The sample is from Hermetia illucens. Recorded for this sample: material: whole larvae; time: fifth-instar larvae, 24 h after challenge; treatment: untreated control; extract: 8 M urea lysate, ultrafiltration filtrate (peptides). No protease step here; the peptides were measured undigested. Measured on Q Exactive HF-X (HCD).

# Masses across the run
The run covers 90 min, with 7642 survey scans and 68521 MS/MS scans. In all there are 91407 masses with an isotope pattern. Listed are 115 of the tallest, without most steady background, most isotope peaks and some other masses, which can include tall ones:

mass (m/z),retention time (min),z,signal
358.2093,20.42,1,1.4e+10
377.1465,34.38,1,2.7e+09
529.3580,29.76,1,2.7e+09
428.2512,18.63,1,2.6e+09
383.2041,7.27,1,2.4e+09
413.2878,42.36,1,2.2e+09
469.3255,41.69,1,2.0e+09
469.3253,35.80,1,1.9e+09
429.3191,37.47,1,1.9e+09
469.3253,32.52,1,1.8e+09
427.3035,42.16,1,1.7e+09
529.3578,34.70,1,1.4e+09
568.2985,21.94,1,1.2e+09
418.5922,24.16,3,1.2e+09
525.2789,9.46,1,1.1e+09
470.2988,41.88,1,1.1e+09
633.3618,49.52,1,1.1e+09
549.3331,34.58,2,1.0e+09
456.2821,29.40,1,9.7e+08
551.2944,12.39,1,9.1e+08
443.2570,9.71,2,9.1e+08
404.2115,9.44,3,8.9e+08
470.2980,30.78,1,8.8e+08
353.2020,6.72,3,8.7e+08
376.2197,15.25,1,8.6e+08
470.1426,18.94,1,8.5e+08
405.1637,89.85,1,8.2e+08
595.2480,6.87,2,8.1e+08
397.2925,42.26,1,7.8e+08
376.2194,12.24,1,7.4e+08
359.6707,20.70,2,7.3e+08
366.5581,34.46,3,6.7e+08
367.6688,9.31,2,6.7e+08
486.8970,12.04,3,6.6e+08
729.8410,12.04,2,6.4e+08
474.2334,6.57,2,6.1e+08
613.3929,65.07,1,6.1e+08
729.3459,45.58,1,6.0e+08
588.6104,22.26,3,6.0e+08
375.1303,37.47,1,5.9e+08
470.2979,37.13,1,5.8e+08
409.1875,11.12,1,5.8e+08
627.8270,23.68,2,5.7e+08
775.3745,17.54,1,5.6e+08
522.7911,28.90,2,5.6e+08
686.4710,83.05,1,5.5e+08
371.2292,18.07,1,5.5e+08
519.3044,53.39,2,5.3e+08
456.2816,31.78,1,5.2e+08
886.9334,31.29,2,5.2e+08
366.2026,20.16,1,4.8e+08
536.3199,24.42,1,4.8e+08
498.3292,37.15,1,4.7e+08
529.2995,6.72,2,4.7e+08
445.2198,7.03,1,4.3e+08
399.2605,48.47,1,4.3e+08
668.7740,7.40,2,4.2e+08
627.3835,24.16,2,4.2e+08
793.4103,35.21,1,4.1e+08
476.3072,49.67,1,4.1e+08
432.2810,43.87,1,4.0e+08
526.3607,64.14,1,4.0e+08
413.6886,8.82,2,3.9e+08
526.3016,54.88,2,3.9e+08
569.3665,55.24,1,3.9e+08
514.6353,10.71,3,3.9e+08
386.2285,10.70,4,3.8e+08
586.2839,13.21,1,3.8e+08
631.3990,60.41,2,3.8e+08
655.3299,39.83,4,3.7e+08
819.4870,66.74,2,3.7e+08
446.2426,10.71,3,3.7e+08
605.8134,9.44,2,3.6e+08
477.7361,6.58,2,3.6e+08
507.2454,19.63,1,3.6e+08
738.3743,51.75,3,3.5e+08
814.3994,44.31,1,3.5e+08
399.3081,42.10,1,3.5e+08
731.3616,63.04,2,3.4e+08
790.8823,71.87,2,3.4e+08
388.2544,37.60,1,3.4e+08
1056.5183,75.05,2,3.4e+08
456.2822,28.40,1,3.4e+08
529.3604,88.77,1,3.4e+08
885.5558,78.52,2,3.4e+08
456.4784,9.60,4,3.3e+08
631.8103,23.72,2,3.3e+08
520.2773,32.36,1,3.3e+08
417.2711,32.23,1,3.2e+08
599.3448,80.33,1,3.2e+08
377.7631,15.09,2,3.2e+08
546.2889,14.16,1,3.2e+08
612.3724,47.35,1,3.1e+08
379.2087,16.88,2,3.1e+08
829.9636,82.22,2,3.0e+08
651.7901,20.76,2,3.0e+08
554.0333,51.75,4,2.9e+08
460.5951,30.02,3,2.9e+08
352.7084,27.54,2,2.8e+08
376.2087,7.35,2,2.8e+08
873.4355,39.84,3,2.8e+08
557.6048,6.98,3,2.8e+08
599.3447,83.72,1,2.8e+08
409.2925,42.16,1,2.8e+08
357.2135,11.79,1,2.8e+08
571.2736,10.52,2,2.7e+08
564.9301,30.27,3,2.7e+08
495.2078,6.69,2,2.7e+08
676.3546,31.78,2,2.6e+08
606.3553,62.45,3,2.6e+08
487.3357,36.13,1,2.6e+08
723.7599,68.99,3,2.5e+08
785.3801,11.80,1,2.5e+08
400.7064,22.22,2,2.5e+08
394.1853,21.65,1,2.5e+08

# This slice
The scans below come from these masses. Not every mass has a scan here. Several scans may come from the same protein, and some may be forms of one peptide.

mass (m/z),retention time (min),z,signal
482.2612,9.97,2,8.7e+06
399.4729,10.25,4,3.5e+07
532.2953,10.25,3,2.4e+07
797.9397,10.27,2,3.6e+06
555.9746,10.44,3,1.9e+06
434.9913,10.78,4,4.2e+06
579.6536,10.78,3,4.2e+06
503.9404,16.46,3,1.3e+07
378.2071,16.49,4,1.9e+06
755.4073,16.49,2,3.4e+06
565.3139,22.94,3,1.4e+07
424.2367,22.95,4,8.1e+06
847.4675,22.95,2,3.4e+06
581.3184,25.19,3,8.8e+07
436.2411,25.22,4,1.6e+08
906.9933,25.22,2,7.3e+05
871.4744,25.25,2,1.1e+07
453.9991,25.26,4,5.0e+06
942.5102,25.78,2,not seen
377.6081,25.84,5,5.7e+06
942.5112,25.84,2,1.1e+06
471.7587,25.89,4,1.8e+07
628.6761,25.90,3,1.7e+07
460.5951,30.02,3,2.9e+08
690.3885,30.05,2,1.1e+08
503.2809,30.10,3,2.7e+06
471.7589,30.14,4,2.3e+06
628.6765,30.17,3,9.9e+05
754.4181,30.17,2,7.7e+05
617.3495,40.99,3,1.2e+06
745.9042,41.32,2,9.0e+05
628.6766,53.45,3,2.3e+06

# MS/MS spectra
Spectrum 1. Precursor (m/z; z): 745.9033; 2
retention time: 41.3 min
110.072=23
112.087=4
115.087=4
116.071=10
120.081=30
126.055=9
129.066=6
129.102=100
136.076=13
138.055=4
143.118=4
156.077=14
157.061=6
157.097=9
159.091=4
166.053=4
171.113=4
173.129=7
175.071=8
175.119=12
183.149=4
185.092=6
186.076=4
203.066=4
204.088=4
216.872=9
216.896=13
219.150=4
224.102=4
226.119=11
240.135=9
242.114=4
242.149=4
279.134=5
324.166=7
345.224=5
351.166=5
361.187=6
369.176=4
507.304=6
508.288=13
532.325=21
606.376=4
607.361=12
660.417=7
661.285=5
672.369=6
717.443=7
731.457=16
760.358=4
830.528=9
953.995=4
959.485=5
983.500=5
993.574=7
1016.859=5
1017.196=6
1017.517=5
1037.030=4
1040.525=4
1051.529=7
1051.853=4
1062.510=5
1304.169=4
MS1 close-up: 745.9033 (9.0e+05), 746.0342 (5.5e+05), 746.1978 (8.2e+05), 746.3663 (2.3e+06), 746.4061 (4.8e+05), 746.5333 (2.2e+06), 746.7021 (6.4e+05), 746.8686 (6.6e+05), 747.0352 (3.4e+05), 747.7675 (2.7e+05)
Annotation: 532.325 y(4), 660.417 y(5), 731.457 y(6), 830.528 y(7), 240.135 b(2), 369.176 b(3), 661.285 b(5), 760.358 b(6), 959.485 b(8), 351.166 b(3)-H2O, 112.087 Imm-R-NH3, 120.081 Imm-F, 136.076 Imm-Y
Best match: (pyro)-QKEEYVAKPLRF
Reliability: 99%

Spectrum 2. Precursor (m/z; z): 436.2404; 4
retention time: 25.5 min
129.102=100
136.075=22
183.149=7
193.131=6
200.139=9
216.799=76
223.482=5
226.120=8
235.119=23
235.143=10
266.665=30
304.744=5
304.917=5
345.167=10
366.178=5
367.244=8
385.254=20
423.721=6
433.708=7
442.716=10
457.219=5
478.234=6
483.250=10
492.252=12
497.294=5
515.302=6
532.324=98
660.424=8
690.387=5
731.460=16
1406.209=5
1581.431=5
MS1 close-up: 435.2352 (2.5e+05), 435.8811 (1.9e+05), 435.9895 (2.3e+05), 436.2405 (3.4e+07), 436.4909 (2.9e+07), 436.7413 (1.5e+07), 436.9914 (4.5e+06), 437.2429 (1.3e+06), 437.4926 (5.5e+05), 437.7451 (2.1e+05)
Relative to scan 1, the neutral mass is about 251.14 Da heavier. The peaks in common include scan 1's y(4), y(5) and y(6).
Annotation: 532.324 y(4), 266.665 y(4) 2+, 660.424 y(5), 731.460 y(6), 497.294 y(8) 2+, 690.387 y(11) 2+, 235.119 b(2), 515.302 y(4)-NH3, 345.167 b(3)-H2O, 366.178 b(6)-H2O 2+, 200.139 internal-AK, 226.120 internal-PQ, 367.244 internal-PLR, 136.075 Imm-Y
Best match: HPQKEEYVAKPLRF
Reliability: 90%

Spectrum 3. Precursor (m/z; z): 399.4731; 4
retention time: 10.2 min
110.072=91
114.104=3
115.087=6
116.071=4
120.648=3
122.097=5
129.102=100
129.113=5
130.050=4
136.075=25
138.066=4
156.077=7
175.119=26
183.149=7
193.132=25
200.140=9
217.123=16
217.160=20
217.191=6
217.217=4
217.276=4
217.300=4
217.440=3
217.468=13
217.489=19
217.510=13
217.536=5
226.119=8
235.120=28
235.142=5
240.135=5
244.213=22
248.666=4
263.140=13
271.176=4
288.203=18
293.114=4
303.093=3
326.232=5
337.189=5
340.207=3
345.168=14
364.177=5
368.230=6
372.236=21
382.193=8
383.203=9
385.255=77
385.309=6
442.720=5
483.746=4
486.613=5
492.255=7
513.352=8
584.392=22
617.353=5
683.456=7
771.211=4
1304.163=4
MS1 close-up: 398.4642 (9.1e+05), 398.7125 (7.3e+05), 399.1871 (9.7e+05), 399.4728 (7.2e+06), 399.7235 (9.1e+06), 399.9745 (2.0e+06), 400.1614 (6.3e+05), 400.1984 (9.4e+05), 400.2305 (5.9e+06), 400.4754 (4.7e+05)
Compared with scan 2, the neutral mass is about 147.07 Da lighter. Shared peaks include that scan's b(2). Moved by the same mass, divided by the ion's charge: that scan's y(4) to 385.255 (y(3) here), y(4) 2+ to 193.132 (y(3) 2+ here), y(5) to 513.352 (y(4) here), y(6) to 584.392 (y(5) here).
Annotation: 175.119 y(1), 288.203 y(2), 385.255 y(3), 193.132 y(3) 2+, 513.352 y(4), 584.392 y(5), 683.456 y(6), 486.613 y(12) 3+, 235.120 b(2), 271.176 y(2)-NH3, 368.230 y(3)-NH3, 248.666 y(4)-NH3 2+, 345.168 b(3)-H2O, 200.140 internal-AK, 226.119 internal-PQ, 235.142 internal-YV-CO, 263.140 internal-YV, 293.114 internal-EY, 110.072 Imm-H, 129.113 Imm-R, 136.075 Imm-Y
Best match: HPQKEEYVAKPLR
Reliability: 99%

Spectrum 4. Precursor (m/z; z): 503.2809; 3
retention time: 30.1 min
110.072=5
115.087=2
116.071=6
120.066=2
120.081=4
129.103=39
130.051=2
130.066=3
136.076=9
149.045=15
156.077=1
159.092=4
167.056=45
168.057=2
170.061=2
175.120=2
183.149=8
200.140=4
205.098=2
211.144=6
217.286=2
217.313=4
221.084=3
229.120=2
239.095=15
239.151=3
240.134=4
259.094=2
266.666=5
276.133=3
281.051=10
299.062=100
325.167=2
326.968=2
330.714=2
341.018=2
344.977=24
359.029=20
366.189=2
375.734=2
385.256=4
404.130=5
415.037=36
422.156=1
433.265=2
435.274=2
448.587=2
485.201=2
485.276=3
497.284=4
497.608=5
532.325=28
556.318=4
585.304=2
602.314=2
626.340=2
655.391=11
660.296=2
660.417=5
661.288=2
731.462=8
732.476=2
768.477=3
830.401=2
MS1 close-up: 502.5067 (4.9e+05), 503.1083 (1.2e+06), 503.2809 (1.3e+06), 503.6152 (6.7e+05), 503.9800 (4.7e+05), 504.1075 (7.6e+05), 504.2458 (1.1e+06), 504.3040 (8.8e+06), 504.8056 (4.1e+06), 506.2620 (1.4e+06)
Relative to scan 1, the neutral mass is about 17.03 Da heavier. Recurring here: scan 1's y(4), y(5) and y(6).
Annotation: 435.274 y(3), 532.325 y(4), 266.666 y(4) 2+, 660.417 y(5), 330.714 y(5) 2+, 731.462 y(6), 626.340 y(10) 2+, 239.151 b(2)-H2O, 240.134 b(2)-NH3, 120.081 b(2)-H2O 2+, 660.296 b(5)-H2O, 661.288 b(5)-NH3, 830.401 b(7)-H2O, 497.284 p-H2O 3+, 497.608 p-NH3 3+, 136.076 Imm-Y
Best match: QKEEYVAKPLRF
Reliability: 90%

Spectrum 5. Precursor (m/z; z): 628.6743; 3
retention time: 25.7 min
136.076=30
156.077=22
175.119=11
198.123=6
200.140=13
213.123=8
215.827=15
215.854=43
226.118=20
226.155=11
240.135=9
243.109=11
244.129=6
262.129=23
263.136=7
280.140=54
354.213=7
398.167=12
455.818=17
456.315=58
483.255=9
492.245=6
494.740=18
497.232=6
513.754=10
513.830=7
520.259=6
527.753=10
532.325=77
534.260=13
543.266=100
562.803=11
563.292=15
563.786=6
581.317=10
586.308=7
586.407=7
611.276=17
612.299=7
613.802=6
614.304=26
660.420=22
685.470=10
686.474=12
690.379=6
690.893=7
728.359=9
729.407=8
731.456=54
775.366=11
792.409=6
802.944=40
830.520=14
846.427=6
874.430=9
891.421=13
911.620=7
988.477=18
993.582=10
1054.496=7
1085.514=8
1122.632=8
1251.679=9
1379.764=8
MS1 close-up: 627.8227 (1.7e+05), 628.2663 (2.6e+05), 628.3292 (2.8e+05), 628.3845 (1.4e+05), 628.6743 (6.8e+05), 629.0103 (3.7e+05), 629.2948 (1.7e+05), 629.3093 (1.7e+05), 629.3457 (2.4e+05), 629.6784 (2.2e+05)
Against scan 2, this peptide measures about 142.07 Da heavier. The peaks in common include scan 2's y(4), y(5), y(6) and y(11) 2+.
Annotation: 532.325 y(4), 660.420 y(5), 731.456 y(6), 830.520 y(7), 993.582 y(8), 1122.632 y(9), 1251.679 y(10), 1379.764 y(11), 690.379 y(11) 2+, 802.944 y(13) 2+, 581.317 y(14) 3+, 280.140 b(3), 891.421 b(8), 1054.496 b(9), 527.753 b(9) 2+, 262.129 b(3)-H2O, 354.213 internal-PQK, 483.255 internal-PQKE, 612.299 internal-PQKEE, 775.366 internal-PQKEEY, 136.076 Imm-Y
Best match: AAHPQKEEYVAKPLRF
Reliability: 99%

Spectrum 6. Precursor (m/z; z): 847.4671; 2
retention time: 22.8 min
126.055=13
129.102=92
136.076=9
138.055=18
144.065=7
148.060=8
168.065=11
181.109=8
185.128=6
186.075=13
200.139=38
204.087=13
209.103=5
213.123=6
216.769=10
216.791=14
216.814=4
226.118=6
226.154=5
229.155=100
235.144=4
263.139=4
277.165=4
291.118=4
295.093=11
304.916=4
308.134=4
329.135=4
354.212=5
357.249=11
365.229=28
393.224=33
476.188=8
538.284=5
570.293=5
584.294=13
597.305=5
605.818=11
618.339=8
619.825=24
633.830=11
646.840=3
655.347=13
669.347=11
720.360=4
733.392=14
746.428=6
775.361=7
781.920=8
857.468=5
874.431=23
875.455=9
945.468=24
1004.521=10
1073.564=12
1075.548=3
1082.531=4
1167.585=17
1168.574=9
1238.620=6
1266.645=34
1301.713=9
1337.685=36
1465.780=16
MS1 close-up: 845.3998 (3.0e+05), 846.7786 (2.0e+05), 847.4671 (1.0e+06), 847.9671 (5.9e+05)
Annotation: 229.155 y(2), 357.249 y(3), 1301.713 y(11), 185.128 b(2), 393.224 b(4), 618.339 b(6), 746.428 b(7), 1004.521 b(9), 1167.585 b(10), 584.294 b(10) 2+, 1266.645 b(11), 633.830 b(11) 2+, 1337.685 b(12), 669.347 b(12) 2+, 1465.780 b(13), 733.392 b(13) 2+, 781.920 b(14) 2+, 857.468 b(8)-H2O, 365.229 a(4), 181.109 internal-AH-CO, 200.139 internal-AK, 209.103 internal-AH, 226.118 internal-PQ, 226.154 internal-KP, 235.144 internal-YV-CO, 263.139 internal-YV, 354.212 internal-PQK, 775.361 internal-PQKEEY, 136.076 Imm-Y
Best match: IAAHPQKEEYVAKPL
Reliability: 99%

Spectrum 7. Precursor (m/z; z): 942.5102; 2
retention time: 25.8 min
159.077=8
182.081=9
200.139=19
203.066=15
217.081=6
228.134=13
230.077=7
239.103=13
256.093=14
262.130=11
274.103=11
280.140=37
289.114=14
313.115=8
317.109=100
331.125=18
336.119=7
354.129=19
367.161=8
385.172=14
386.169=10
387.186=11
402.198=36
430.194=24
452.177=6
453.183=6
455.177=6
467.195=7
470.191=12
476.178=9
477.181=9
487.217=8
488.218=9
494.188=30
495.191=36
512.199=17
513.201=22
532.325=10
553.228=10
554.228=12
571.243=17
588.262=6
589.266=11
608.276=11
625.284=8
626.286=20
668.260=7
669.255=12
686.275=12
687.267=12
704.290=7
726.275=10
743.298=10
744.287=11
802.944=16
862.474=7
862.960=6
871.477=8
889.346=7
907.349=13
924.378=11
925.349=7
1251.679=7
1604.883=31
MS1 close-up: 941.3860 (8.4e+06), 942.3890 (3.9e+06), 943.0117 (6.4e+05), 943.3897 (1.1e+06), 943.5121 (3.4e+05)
The same neutral mass as scan 5, at another charge and at about the same time. The peaks in common include that scan's b(3), y(4), y(10) and y(13) 2+.
Annotation: 532.325 y(4), 1251.679 y(10), 1604.883 y(13), 802.944 y(13) 2+, 871.477 y(14) 2+, 280.140 b(3), 862.474 y(14)-H2O 2+, 862.960 y(14)-NH3 2+, 262.130 b(3)-H2O
Best match: AAHPQKEEYVAKPLRF
Reliability: 90%

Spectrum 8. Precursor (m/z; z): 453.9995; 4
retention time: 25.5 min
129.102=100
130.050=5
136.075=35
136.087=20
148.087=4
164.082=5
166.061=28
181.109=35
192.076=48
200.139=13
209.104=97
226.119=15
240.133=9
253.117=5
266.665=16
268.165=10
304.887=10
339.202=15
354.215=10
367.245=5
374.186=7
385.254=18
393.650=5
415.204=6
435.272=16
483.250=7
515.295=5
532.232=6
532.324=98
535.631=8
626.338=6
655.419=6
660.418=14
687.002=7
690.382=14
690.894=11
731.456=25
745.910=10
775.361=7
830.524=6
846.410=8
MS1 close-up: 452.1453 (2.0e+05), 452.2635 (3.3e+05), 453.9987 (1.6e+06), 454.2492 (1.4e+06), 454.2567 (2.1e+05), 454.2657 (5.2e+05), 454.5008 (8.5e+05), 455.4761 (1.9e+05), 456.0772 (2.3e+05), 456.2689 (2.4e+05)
Relative to scan 5, this peptide measures about 71.03 Da lighter. Shared peaks include that scan's y(4), y(5), y(6), y(7) and y(11) 2+. Shifted by that mass: scan 5's b(3) to 209.104 (b(2) here).
Annotation: 435.272 y(3), 532.324 y(4), 266.665 y(4) 2+, 660.418 y(5), 731.456 y(6), 830.524 y(7), 626.338 y(10) 2+, 690.382 y(11) 2+, 535.631 y(13) 3+, 209.104 b(2), 515.295 y(4)-NH3, 745.910 y(12)-NH3 2+, 181.109 a(2), 200.139 internal-AK, 226.119 internal-PQ, 354.215 internal-PQK, 367.245 internal-PLR, 775.361 internal-PQKEEY, 136.075 Imm-Y
Best match: AHPQKEEYVAKPLRF
Reliability: 99%

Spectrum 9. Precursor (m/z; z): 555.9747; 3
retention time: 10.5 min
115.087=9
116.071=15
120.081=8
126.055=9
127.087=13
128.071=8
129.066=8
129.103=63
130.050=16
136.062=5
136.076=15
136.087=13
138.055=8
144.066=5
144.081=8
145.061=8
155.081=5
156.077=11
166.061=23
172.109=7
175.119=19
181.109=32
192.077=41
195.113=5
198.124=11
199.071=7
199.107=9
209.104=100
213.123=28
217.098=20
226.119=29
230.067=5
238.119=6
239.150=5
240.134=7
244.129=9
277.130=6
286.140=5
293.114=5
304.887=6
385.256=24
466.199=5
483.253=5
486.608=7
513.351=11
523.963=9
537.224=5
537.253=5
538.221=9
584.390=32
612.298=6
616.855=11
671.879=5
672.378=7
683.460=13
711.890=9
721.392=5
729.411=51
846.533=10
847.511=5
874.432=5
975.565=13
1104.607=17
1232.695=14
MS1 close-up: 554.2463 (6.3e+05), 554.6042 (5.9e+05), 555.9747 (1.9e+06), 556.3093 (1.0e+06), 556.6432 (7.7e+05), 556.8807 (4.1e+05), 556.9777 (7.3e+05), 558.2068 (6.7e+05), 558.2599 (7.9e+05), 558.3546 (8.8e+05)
Relative to scan 3, the neutral mass is about 71.04 Da heavier. Shared peaks include scan 3's y(1), y(3), y(4), y(5), y(6) and y(12) 3+.
Annotation: 175.119 y(1), 385.256 y(3), 513.351 y(4), 584.390 y(5), 683.460 y(6), 975.565 y(8), 1104.607 y(9), 1232.695 y(10), 616.855 y(10) 2+, 729.411 y(12) 2+, 486.608 y(12) 3+, 209.104 b(2), 671.879 y(11)-H2O 2+, 672.378 y(11)-NH3 2+, 181.109 a(2), 198.124 internal-PQ-CO, 226.119 internal-PQ, 293.114 internal-EY, 612.298 internal-PQKEE, 136.076 Imm-Y
Best match: AHPQKEEYVAKPLR
Reliability: 99%

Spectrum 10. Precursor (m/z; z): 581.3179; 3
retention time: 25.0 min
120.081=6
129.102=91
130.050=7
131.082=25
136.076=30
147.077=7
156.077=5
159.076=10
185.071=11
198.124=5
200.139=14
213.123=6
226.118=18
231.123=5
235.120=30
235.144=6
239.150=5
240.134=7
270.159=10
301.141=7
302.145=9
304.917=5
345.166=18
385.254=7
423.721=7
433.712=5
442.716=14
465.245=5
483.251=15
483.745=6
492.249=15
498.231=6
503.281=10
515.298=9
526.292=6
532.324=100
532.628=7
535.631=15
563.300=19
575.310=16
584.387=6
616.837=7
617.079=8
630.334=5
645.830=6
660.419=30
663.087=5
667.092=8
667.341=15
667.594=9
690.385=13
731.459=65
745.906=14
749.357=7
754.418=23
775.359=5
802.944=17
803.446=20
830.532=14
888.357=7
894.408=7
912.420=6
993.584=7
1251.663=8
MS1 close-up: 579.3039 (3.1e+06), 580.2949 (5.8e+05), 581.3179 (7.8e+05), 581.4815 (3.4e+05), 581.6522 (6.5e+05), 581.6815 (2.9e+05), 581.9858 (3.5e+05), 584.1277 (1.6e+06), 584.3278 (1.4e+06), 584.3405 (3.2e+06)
Same neutral mass as scan 2, at another charge and at about the same time. Shared peaks include that scan's b(2), y(4), y(5), y(6) and y(11) 2+.
Annotation: 532.324 y(4), 660.419 y(5), 731.459 y(6), 830.532 y(7), 993.584 y(8), 1251.663 y(10), 690.385 y(11) 2+, 754.418 y(12) 2+, 503.281 y(12) 3+, 802.944 y(13) 2+, 535.631 y(13) 3+, 235.120 b(2), 749.357 b(6), 912.420 b(7), 515.298 y(4)-NH3, 745.906 y(12)-NH3 2+, 345.166 b(3)-H2O, 302.145 b(5)-NH3 2+, 894.408 b(7)-H2O, 645.830 b(11)-NH3 2+, 575.310 p-H2O 3+, 198.124 internal-PQ-CO, 200.139 internal-AK, 226.118 internal-PQ, 775.359 internal-PQKEEY, 120.081 Imm-F, 136.076 Imm-Y, 803.446 y(13) 2+ iso1
Best match: HPQKEEYVAKPLRF
Reliability: 99%

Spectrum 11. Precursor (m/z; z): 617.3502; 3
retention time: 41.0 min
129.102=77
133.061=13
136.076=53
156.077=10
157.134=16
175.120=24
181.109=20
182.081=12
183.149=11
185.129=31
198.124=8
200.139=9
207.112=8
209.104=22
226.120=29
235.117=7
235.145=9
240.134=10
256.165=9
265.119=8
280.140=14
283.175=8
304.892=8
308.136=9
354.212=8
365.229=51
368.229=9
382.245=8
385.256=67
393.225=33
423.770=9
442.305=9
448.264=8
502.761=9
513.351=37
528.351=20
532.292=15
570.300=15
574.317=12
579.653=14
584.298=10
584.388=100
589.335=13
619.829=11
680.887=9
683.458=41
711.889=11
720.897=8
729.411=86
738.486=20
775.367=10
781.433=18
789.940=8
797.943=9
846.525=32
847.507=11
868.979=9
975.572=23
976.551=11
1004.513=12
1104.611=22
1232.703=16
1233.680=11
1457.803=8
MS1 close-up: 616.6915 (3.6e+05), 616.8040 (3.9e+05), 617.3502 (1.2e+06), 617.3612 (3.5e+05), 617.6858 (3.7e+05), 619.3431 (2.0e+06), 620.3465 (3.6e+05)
Relative to scan 6, this peptide measures about 156.11 Da heavier. The peaks in common include scan 6's b(2), b(4), b(9) and b(10) 2+. Moved by the same mass: that scan's y(2) to 385.256 (y(3) here), y(3) to 513.351 (y(4) here), y(11) to 1457.803 (y(12) here).
Annotation: 175.120 y(1), 385.256 y(3), 513.351 y(4), 584.388 y(5), 683.458 y(6), 846.525 y(7), 423.770 y(7) 2+, 975.572 y(8), 1104.611 y(9), 1232.703 y(10), 680.887 y(11) 2+, 1457.803 y(12), 729.411 y(12) 2+, 797.943 y(13) 2+, 868.979 y(15) 2+, 579.653 y(15) 3+, 185.129 b(2), 256.165 b(3), 393.225 b(4), 1004.513 b(9), 502.761 b(9) 2+, 584.298 b(10) 2+, 368.229 y(3)-NH3, 720.897 y(12)-NH3 2+, 157.134 a(2), 365.229 a(4), 181.109 internal-AH-CO, 198.124 internal-PQ-CO, 200.139 internal-AK, 209.104 internal-AH, 226.120 internal-PQ, 235.117 internal-HP, 280.140 internal-AAH, 354.212 internal-PQK, 775.367 internal-PQKEEY, 136.076 Imm-Y
Best match: IAAHPQKEEYVAKPLR
Reliability: 99%

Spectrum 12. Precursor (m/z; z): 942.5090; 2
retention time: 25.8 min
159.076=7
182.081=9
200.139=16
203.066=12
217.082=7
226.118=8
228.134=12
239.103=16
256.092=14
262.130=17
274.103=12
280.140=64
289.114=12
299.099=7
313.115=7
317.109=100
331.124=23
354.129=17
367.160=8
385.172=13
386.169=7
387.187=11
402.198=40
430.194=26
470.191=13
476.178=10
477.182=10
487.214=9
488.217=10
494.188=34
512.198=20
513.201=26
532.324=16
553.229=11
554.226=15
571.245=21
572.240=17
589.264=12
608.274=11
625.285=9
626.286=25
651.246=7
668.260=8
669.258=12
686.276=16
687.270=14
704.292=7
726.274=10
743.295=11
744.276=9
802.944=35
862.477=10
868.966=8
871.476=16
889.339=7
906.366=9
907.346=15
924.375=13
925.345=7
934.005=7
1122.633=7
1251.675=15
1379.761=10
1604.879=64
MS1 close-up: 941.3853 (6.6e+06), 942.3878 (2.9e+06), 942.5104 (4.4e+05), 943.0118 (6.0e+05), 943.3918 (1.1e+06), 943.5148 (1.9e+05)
Same neutral mass as scan 5, at another charge and at about the same time. Recurring here: scan 5's b(3), y(4), y(9), y(10), y(11) and y(13) 2+.
Annotation: 532.324 y(4), 1122.633 y(9), 1251.675 y(10), 1379.761 y(11), 1604.879 y(13), 802.944 y(13) 2+, 871.476 y(14) 2+, 280.140 b(3), 862.477 y(14)-H2O 2+, 262.130 b(3)-H2O, 934.005 p-NH3 2+, 387.187 internal-KEE
Best match: AAHPQKEEYVAKPLRF
Reliability: 90%

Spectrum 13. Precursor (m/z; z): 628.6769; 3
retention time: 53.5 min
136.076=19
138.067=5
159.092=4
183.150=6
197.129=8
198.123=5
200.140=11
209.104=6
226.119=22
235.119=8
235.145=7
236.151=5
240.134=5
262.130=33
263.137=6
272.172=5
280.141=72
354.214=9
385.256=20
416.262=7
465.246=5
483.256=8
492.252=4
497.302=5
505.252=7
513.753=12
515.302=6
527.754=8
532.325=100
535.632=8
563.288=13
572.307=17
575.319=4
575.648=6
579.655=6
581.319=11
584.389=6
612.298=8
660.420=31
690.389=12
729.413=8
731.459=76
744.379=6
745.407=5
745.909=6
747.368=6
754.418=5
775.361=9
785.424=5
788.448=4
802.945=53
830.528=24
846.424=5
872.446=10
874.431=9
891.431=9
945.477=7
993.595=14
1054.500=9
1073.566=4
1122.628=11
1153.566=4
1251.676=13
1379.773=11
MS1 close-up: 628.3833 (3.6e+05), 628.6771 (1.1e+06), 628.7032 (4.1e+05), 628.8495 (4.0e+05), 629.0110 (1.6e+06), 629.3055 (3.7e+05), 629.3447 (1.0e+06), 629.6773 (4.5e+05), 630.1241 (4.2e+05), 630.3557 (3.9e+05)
The same neutral mass as scan 7, in a different charge state, but 28 min later. The peaks in common include that scan's b(3), y(4), y(10) and y(13) 2+.
Annotation: 532.325 y(4), 660.420 y(5), 731.459 y(6), 830.528 y(7), 993.595 y(8), 497.302 y(8) 2+, 1122.628 y(9), 1251.676 y(10), 1379.773 y(11), 690.389 y(11) 2+, 754.418 y(12) 2+, 802.945 y(13) 2+, 535.632 y(13) 3+, 581.319 y(14) 3+, 280.141 b(3), 505.252 b(5), 891.431 b(8), 1054.500 b(9), 527.754 b(9) 2+, 1153.566 b(10), 515.302 y(4)-NH3, 745.407 y(12)-H2O 2+, 745.909 y(12)-NH3 2+, 262.130 b(3)-H2O, 744.379 b(7)-H2O, 198.123 internal-PQ-CO, 200.140 internal-AK, 209.104 internal-AH, 226.119 internal-PQ, 235.119 internal-HP, 354.214 internal-PQK, 483.256 internal-PQKE, 612.298 internal-PQKEE, 775.361 internal-PQKEEY, 136.076 Imm-Y
Best match: AAHPQKEEYVAKPLRF
Reliability: 99%

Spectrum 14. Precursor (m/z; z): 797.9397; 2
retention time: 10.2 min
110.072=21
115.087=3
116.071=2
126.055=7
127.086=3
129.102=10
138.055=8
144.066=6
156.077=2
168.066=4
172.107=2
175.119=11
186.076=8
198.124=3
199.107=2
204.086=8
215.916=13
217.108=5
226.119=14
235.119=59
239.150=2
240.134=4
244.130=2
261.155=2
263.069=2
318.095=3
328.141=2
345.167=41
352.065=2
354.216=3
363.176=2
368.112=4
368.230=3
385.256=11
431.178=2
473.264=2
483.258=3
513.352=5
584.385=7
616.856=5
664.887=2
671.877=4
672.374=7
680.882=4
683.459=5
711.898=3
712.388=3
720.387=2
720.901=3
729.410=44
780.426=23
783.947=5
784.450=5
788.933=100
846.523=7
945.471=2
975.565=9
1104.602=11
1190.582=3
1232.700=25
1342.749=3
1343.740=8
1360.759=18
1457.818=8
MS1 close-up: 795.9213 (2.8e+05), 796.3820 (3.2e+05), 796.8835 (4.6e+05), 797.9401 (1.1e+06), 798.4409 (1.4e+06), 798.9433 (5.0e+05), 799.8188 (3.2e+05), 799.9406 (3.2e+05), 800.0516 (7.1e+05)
Same neutral mass as scan 3, in a different charge state and at about the same time. The peaks in common include scan 3's b(2), y(1), y(3), y(4), y(5) and y(6).
Annotation: 175.119 y(1), 385.256 y(3), 513.352 y(4), 584.385 y(5), 683.459 y(6), 846.523 y(7), 975.565 y(8), 1104.602 y(9), 1232.700 y(10), 616.856 y(10) 2+, 1360.759 y(11), 680.882 y(11) 2+, 1457.818 y(12), 729.410 y(12) 2+, 235.119 b(2), 363.176 b(3), 368.230 y(3)-NH3, 1342.749 y(11)-H2O, 1343.740 y(11)-NH3, 671.877 y(11)-H2O 2+, 672.374 y(11)-NH3 2+, 720.901 y(12)-NH3 2+, 217.108 b(2)-H2O, 345.167 b(3)-H2O, 473.264 b(4)-H2O, 788.933 p-H2O 2+, 198.124 internal-PQ-CO, 226.119 internal-PQ, 354.216 internal-PQK, 483.258 internal-PQKE, 110.072 Imm-H
Best match: HPQKEEYVAKPLR
Reliability: 99%

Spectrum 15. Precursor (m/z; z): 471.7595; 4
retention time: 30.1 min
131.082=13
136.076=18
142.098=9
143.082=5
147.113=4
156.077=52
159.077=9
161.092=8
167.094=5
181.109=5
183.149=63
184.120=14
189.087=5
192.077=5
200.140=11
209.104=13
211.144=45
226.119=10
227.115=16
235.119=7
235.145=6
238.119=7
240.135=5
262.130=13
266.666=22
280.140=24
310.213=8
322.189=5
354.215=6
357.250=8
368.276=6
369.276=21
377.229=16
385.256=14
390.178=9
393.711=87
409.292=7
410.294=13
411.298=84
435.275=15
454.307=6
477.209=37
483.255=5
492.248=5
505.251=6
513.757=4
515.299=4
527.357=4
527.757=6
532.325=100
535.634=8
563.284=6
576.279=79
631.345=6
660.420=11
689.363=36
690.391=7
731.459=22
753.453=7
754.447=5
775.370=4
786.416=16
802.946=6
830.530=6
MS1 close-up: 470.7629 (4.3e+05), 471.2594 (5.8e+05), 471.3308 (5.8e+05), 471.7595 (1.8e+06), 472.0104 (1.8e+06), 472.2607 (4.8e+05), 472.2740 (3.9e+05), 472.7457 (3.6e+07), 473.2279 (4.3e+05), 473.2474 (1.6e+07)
Same neutral mass as scan 13, at another charge, but 23 min earlier. The peaks in common include scan 13's b(9) 2+, y(4), y(5), y(6), y(7), y(11) 2+, y(13) 2+ and y(13) 3+.
Annotation: 322.189 y(2), 435.275 y(3), 532.325 y(4), 266.666 y(4) 2+, 660.420 y(5), 731.459 y(6), 830.530 y(7), 690.391 y(11) 2+, 802.946 y(13) 2+, 535.634 y(13) 3+, 143.082 b(2), 280.140 b(3), 505.251 b(5), 527.757 b(9) 2+, 515.299 y(4)-NH3, 262.130 b(3)-H2O, 354.215 internal-PQK, 483.255 internal-PQKE, 775.370 internal-PQKEEY, 136.076 Imm-Y
Best match: AAHPQKEEYVAKPLRF
Reliability: 99%

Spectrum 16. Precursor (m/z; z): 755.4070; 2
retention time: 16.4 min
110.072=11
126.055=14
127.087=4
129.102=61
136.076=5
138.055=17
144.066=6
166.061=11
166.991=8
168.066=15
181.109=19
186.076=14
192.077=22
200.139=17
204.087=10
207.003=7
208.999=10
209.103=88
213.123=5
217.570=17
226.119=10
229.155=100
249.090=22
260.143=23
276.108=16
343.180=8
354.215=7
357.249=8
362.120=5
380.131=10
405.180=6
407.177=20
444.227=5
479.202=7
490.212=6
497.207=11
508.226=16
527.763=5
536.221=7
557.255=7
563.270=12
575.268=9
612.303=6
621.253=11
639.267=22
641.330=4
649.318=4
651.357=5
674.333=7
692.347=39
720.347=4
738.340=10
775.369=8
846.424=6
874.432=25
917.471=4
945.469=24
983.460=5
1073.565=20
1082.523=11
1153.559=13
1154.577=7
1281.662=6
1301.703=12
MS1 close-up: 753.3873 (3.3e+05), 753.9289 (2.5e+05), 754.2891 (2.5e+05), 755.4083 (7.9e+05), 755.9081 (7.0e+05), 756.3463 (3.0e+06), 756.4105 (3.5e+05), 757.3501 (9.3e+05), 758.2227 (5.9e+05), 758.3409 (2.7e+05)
Against scan 9, the neutral mass is about 156.10 Da lighter. Shared peaks include scan 9's b(2). Shifted by that mass, divided by the ion's charge: that scan's y(3) to 229.155 (y(2) here), y(4) to 357.249 (y(3) here), y(12) 2+ to 651.357 (y(11) 2+ here).
Annotation: 229.155 y(2), 357.249 y(3), 1301.703 y(11), 651.357 y(11) 2+, 209.103 b(2), 983.460 b(8), 1082.523 b(9), 1153.559 b(10), 1281.662 b(11), 641.330 b(11) 2+, 674.333 b(6)-NH3, 181.109 a(2), 354.215 internal-PQK, 110.072 Imm-H, 136.076 Imm-Y
Best match: AHPQKEEYVAKPL
Reliability: 90%

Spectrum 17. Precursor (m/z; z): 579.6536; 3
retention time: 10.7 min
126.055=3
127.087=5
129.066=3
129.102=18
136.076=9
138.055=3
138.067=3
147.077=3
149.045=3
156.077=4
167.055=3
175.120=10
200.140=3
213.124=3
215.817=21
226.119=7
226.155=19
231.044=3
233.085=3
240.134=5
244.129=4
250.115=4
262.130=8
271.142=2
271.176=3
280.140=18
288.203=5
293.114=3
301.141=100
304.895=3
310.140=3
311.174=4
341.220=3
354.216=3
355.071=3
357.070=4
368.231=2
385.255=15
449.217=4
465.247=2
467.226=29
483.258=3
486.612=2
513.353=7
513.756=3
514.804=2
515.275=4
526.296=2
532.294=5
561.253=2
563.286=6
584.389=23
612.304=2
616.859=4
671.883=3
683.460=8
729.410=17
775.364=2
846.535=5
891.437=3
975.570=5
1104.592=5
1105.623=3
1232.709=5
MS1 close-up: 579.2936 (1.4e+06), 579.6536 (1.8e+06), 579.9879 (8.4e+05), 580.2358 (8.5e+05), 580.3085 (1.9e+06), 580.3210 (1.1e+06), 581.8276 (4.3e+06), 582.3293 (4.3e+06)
Compared with scan 9, the neutral mass is about 71.04 Da heavier. The peaks in common include that scan's y(5), y(6), y(8), y(9), y(10), y(10) 2+, y(12) 2+ and y(12) 3+. Shifted by that mass: that scan's b(2) to 280.140 (b(3) here).
Annotation: 175.120 y(1), 288.203 y(2), 385.255 y(3), 513.353 y(4), 584.389 y(5), 683.460 y(6), 846.535 y(7), 975.570 y(8), 1104.592 y(9), 1232.709 y(10), 616.859 y(10) 2+, 729.410 y(12) 2+, 486.612 y(12) 3+, 532.294 y(13) 3+, 280.140 b(3), 891.437 b(8), 271.176 y(2)-NH3, 368.231 y(3)-NH3, 671.883 y(11)-H2O 2+, 262.130 b(3)-H2O, 354.216 internal-PQK, 483.258 internal-PQKE, 612.304 internal-PQKEE, 775.364 internal-PQKEEY, 136.076 Imm-Y
Best match: AAHPQKEEYVAKPLR
Reliability: 99%

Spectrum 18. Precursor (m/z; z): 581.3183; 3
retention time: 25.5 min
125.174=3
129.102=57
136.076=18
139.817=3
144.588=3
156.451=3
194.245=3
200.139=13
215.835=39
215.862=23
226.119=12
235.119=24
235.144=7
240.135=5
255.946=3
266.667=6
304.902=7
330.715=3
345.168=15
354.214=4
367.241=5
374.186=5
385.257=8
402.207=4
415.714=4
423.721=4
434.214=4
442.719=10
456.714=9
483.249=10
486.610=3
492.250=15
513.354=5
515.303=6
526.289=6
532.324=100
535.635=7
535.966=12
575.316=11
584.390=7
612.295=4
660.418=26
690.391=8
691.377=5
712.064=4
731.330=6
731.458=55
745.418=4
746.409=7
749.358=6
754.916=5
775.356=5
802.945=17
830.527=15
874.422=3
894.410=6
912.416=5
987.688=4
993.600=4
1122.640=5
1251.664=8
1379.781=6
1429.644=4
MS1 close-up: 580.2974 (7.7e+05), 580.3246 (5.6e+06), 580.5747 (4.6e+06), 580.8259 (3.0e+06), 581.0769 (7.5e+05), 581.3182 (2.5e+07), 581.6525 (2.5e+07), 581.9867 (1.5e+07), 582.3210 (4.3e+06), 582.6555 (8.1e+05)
Same neutral mass as scan 2, at another charge and at about the same time. Recurring here: scan 2's b(2), y(4), y(4) 2+, y(5), y(6) and y(11) 2+.
Annotation: 532.324 y(4), 266.667 y(4) 2+, 660.418 y(5), 330.715 y(5) 2+, 731.458 y(6), 830.527 y(7), 993.600 y(8), 1122.640 y(9), 1251.664 y(10), 1379.781 y(11), 690.391 y(11) 2+, 802.945 y(13) 2+, 535.635 y(13) 3+, 235.119 b(2), 749.358 b(6), 912.416 b(7), 456.714 b(7) 2+, 515.303 y(4)-NH3, 745.418 y(12)-H2O 2+, 345.168 b(3)-H2O, 894.410 b(7)-H2O, 575.316 p-H2O 3+, 200.139 internal-AK, 226.119 internal-PQ, 354.214 internal-PQK, 136.076 Imm-Y, 535.966 y(13) 3+ iso1
Best match: HPQKEEYVAKPLRF
Reliability: 99%

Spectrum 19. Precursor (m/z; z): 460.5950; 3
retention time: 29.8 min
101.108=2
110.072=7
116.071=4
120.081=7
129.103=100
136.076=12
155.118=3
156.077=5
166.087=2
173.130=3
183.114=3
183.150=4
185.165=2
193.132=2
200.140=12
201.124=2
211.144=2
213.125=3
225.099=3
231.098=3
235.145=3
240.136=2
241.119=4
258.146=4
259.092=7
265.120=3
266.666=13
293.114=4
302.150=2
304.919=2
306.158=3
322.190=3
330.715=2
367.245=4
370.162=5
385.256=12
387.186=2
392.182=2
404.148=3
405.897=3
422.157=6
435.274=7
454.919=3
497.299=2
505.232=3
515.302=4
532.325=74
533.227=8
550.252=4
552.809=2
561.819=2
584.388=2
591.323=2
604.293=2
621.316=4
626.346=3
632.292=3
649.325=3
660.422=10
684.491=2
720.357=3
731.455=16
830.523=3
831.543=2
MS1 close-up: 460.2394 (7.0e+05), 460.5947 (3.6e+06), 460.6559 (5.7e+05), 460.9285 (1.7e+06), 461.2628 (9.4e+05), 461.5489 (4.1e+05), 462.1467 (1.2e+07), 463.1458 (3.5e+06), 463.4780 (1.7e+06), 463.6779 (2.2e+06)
Against scan 4, the neutral mass is about 128.06 Da lighter. The peaks in common include scan 4's y(3), y(4), y(4) 2+, y(5), y(5) 2+, y(6) and y(10) 2+.
Annotation: 166.087 y(1), 322.190 y(2), 435.274 y(3), 532.325 y(4), 266.666 y(4) 2+, 660.422 y(5), 330.715 y(5) 2+, 731.455 y(6), 830.523 y(7), 497.299 y(8) 2+, 561.819 y(9) 2+, 626.346 y(10) 2+, 258.146 b(2), 387.186 b(3), 550.252 b(4), 649.325 b(5), 720.357 b(6), 515.302 y(4)-NH3, 552.809 y(9)-H2O 2+, 240.136 b(2)-H2O, 241.119 b(2)-NH3, 370.162 b(3)-NH3, 533.227 b(4)-NH3, 632.292 b(5)-NH3, 101.108 a(1), 454.919 p-NH3 3+, 183.150 internal-PL-CO, 200.140 internal-AK, 211.144 internal-PL, 231.098 internal-EE-CO, 259.092 internal-EE, 265.120 internal-EY-CO, 293.114 internal-EY, 367.245 internal-PLR, 392.182 internal-EYV, 404.148 internal-EEY-H2O, 422.157 internal-EEY, 120.081 Imm-F, 136.076 Imm-Y
Best match: KEEYVAKPLRF
Reliability: 99%

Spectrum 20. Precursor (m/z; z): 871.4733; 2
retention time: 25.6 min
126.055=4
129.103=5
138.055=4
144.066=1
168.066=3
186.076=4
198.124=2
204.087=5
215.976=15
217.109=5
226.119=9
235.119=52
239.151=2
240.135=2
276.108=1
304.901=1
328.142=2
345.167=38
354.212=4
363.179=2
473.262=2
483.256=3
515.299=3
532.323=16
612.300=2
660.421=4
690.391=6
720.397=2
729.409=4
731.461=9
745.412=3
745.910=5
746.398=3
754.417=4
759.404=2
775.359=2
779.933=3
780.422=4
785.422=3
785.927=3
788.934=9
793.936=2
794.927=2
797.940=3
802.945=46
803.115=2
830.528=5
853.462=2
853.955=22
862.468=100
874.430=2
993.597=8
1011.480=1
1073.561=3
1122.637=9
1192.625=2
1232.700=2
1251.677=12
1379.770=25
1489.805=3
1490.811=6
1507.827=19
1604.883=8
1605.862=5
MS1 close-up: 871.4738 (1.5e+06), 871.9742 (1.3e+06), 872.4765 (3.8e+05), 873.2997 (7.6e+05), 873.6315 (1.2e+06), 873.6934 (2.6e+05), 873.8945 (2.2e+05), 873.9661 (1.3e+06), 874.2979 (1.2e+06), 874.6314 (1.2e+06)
The same neutral mass as scan 10, in a different charge state. Recurring here: scan 10's y(5), y(6), y(7), y(8), y(10), y(11) 2+, y(12) 2+ and y(13) 2+.
Annotation: 532.323 y(4), 660.421 y(5), 731.461 y(6), 830.528 y(7), 993.597 y(8), 1122.637 y(9), 1251.677 y(10), 1379.770 y(11), 690.391 y(11) 2+, 1507.827 y(12), 754.417 y(12) 2+, 1604.883 y(13), 802.945 y(13) 2+, 235.119 b(2), 363.179 b(3), 1011.480 b(8), 788.934 b(13) 2+, 515.299 y(4)-NH3, 1489.805 y(12)-H2O, 1490.811 y(12)-NH3, 745.412 y(12)-H2O 2+, 745.910 y(12)-NH3 2+, 793.936 y(13)-H2O 2+, 217.109 b(2)-H2O, 345.167 b(3)-H2O, 473.262 b(4)-H2O, 1192.625 b(10)-H2O, 779.933 b(13)-H2O 2+, 780.422 b(13)-NH3 2+, 862.468 p-H2O 2+, 198.124 internal-PQ-CO, 226.119 internal-PQ, 354.212 internal-PQK, 483.256 internal-PQKE, 612.300 internal-PQKEE, 775.359 internal-PQKEEY
Best match: HPQKEEYVAKPLRF
Reliability: 99%

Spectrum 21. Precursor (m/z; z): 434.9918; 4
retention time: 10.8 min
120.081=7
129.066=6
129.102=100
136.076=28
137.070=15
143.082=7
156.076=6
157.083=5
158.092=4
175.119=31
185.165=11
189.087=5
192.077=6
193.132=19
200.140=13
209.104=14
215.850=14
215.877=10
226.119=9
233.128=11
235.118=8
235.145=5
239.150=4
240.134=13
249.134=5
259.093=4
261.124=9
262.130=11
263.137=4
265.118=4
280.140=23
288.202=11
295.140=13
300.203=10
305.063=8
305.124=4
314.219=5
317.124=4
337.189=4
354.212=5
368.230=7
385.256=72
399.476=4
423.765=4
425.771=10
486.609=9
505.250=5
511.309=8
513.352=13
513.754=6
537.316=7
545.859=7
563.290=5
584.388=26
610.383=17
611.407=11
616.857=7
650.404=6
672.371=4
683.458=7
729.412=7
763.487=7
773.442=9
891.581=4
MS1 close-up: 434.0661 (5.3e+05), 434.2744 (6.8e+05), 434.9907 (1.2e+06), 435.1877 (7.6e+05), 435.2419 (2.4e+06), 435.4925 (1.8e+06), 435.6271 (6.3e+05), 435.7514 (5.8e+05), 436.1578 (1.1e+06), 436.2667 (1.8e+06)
Same neutral mass as scan 17, in a different charge state and at about the same time. Shared peaks include that scan's y(2), y(3), y(4), y(5), y(6), y(10) 2+, y(12) 2+ and y(12) 3+.
Annotation: 175.119 y(1), 288.202 y(2), 385.256 y(3), 193.132 y(3) 2+, 513.352 y(4), 584.388 y(5), 683.458 y(6), 423.765 y(7) 2+, 616.857 y(10) 2+, 729.412 y(12) 2+, 486.609 y(12) 3+, 399.476 y(13) 4+, 143.082 b(2), 280.140 b(3), 505.250 b(5), 158.092 y(1)-NH3, 368.230 y(3)-NH3, 672.371 y(11)-NH3 2+, 262.130 b(3)-H2O, 354.212 internal-PQK, 136.076 Imm-Y
Best match: AAHPQKEEYVAKPLR
Reliability: 99%

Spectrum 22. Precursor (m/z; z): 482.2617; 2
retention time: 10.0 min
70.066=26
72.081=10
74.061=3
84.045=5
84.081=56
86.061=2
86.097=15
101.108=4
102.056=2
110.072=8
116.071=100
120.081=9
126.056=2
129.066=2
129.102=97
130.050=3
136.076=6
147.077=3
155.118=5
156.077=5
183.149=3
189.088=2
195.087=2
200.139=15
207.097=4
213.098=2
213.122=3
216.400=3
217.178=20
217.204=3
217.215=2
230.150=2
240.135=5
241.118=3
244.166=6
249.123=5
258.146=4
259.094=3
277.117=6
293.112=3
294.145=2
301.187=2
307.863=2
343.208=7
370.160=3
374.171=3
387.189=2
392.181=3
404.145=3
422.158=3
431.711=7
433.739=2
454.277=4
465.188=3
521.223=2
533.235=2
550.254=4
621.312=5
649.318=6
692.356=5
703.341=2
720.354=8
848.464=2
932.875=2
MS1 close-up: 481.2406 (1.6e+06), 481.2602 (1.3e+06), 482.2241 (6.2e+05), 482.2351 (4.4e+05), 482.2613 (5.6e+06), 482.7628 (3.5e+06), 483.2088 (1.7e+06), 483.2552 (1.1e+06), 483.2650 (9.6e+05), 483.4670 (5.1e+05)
Relative to scan 19, this peptide measures about 416.25 Da lighter. The peaks in common include scan 19's b(2), b(3), b(4), b(5) and b(6). Moved by the same mass: that scan's y(4) to 116.071 (y(1) here), y(5) to 244.166 (y(2) here).
Annotation: 116.071 y(1), 244.166 y(2), 258.146 b(2), 387.189 b(3), 550.254 b(4), 649.318 b(5), 720.354 b(6), 848.464 b(7), 240.135 b(2)-H2O, 241.118 b(2)-NH3, 370.160 b(3)-NH3, 101.108 a(1), 230.150 a(2), 374.171 internal-EYV-H2O, 392.181 internal-EYV, 404.145 internal-EEY-H2O, 422.158 internal-EEY, 521.223 internal-EEYV, 70.066 Imm-P, 72.081 Imm-V, 84.045 Imm-E-H2O, 84.081 Imm-K-NH3, 102.056 Imm-E, 136.076 Imm-Y
Best match: KEEYVAKP
Reliability: 90%

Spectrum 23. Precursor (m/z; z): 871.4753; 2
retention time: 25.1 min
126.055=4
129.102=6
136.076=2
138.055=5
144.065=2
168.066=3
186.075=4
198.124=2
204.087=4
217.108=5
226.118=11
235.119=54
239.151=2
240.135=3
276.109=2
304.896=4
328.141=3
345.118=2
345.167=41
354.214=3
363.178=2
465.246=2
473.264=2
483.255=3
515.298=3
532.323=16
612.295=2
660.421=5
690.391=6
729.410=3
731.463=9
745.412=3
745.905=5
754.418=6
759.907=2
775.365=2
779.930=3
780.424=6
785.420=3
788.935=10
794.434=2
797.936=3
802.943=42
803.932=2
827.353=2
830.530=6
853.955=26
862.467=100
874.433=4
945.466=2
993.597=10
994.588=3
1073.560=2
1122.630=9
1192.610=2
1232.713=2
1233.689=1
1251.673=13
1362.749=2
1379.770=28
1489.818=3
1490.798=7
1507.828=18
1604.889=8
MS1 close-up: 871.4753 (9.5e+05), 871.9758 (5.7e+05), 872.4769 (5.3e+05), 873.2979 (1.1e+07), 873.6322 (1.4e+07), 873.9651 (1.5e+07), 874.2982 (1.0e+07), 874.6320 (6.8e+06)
Same neutral mass as scan 18, in a different charge state and at about the same time. Shared peaks include that scan's y(6), y(7), y(8), y(9), y(10), y(11), y(11) 2+ and y(13) 2+.
Annotation: 532.323 y(4), 660.421 y(5), 731.463 y(6), 830.530 y(7), 993.597 y(8), 1122.630 y(9), 1251.673 y(10), 1379.770 y(11), 690.391 y(11) 2+, 1507.828 y(12), 754.418 y(12) 2+, 1604.889 y(13), 802.943 y(13) 2+, 235.119 b(2), 363.178 b(3), 788.935 b(13) 2+, 515.298 y(4)-NH3, 1362.749 y(11)-NH3, 1489.818 y(12)-H2O, 1490.798 y(12)-NH3, 745.412 y(12)-H2O 2+, 745.905 y(12)-NH3 2+, 794.434 y(13)-NH3 2+, 217.108 b(2)-H2O, 345.167 b(3)-H2O, 473.264 b(4)-H2O, 1192.610 b(10)-H2O, 779.930 b(13)-H2O 2+, 780.424 b(13)-NH3 2+, 862.467 p-H2O 2+, 198.124 internal-PQ-CO, 226.118 internal-PQ, 354.214 internal-PQK, 483.255 internal-PQKE, 612.295 internal-PQKEE, 775.365 internal-PQKEEY, 136.076 Imm-Y
Best match: HPQKEEYVAKPLRF
Reliability: 99%

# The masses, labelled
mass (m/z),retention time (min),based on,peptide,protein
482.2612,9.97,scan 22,KEEYVAKP,Pupal cuticle protein Edg-78E (A0A7R8V1D0)
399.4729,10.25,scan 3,HPQKEEYVAKPLR,Pupal cuticle protein Edg-78E (A0A7R8V1D0)
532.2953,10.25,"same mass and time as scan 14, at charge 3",HPQKEEYVAKPLR,Pupal cuticle protein Edg-78E (A0A7R8V1D0)
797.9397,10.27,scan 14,HPQKEEYVAKPLR,Pupal cuticle protein Edg-78E (A0A7R8V1D0)
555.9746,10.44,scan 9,AHPQKEEYVAKPLR,Pupal cuticle protein Edg-78E (A0A7R8V1D0)
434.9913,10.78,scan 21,AAHPQKEEYVAKPLR,Pupal cuticle protein Edg-78E (A0A7R8V1D0)
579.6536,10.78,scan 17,AAHPQKEEYVAKPLR,Pupal cuticle protein Edg-78E (A0A7R8V1D0)
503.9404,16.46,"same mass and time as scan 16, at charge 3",AHPQKEEYVAKPL,Pupal cuticle protein Edg-78E (A0A7R8V1D0)
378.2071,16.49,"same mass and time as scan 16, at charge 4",AHPQKEEYVAKPL,Pupal cuticle protein Edg-78E (A0A7R8V1D0)
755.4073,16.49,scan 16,AHPQKEEYVAKPL,Pupal cuticle protein Edg-78E (A0A7R8V1D0)
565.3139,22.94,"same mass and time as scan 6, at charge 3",IAAHPQKEEYVAKPL,Pupal cuticle protein Edg-78E (A0A7R8V1D0)
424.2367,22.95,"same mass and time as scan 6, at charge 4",IAAHPQKEEYVAKPL,Pupal cuticle protein Edg-78E (A0A7R8V1D0)
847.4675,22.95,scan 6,IAAHPQKEEYVAKPL,Pupal cuticle protein Edg-78E (A0A7R8V1D0)
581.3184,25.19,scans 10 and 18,HPQKEEYVAKPLRF,Pupal cuticle protein Edg-78E (A0A7R8V1D0)
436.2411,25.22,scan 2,HPQKEEYVAKPLRF,Pupal cuticle protein Edg-78E (A0A7R8V1D0)
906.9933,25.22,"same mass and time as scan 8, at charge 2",AHPQKEEYVAKPLRF,Pupal cuticle protein Edg-78E (A0A7R8V1D0)
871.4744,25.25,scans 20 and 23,HPQKEEYVAKPLRF,Pupal cuticle protein Edg-78E (A0A7R8V1D0)
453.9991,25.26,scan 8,AHPQKEEYVAKPLRF,Pupal cuticle protein Edg-78E (A0A7R8V1D0)
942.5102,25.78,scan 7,AAHPQKEEYVAKPLRF,Pupal cuticle protein Edg-78E (A0A7R8V1D0)
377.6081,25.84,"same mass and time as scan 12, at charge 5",AAHPQKEEYVAKPLRF,Pupal cuticle protein Edg-78E (A0A7R8V1D0)
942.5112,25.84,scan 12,AAHPQKEEYVAKPLRF,Pupal cuticle protein Edg-78E (A0A7R8V1D0)
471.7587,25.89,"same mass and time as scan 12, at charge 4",AAHPQKEEYVAKPLRF,Pupal cuticle protein Edg-78E (A0A7R8V1D0)
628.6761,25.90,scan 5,AAHPQKEEYVAKPLRF,Pupal cuticle protein Edg-78E (A0A7R8V1D0)
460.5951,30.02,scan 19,KEEYVAKPLRF,Pupal cuticle protein Edg-78E (A0A7R8V1D0)
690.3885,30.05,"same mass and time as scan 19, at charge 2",KEEYVAKPLRF,Pupal cuticle protein Edg-78E (A0A7R8V1D0)
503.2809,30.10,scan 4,QKEEYVAKPLRF,Pupal cuticle protein Edg-78E (A0A7R8V1D0)
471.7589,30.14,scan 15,AAHPQKEEYVAKPLRF,Pupal cuticle protein Edg-78E (A0A7R8V1D0)
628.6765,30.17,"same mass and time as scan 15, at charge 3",AAHPQKEEYVAKPLRF,Pupal cuticle protein Edg-78E (A0A7R8V1D0)
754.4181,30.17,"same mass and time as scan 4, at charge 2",QKEEYVAKPLRF,Pupal cuticle protein Edg-78E (A0A7R8V1D0)
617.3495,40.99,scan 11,IAAHPQKEEYVAKPLR,Pupal cuticle protein Edg-78E (A0A7R8V1D0)
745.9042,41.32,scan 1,(pyro)-QKEEYVAKPLRF,Pupal cuticle protein Edg-78E (A0A7R8V1D0)
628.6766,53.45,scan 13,AAHPQKEEYVAKPLRF,Pupal cuticle protein Edg-78E (A0A7R8V1D0)

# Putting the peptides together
- Scans 1, 2, 3, 4, 5, 6, 7, 8, 9, 10, 11, 12, 13, 14, 15, 16, 17, 18, 19, 20, 21, 22 and 23: 12 peptides of Pupal cuticle protein Edg-78E (HERILL_LOCUS13156, A0A7R8V1D0). These scans cover residues 115-131 of its 131 residues.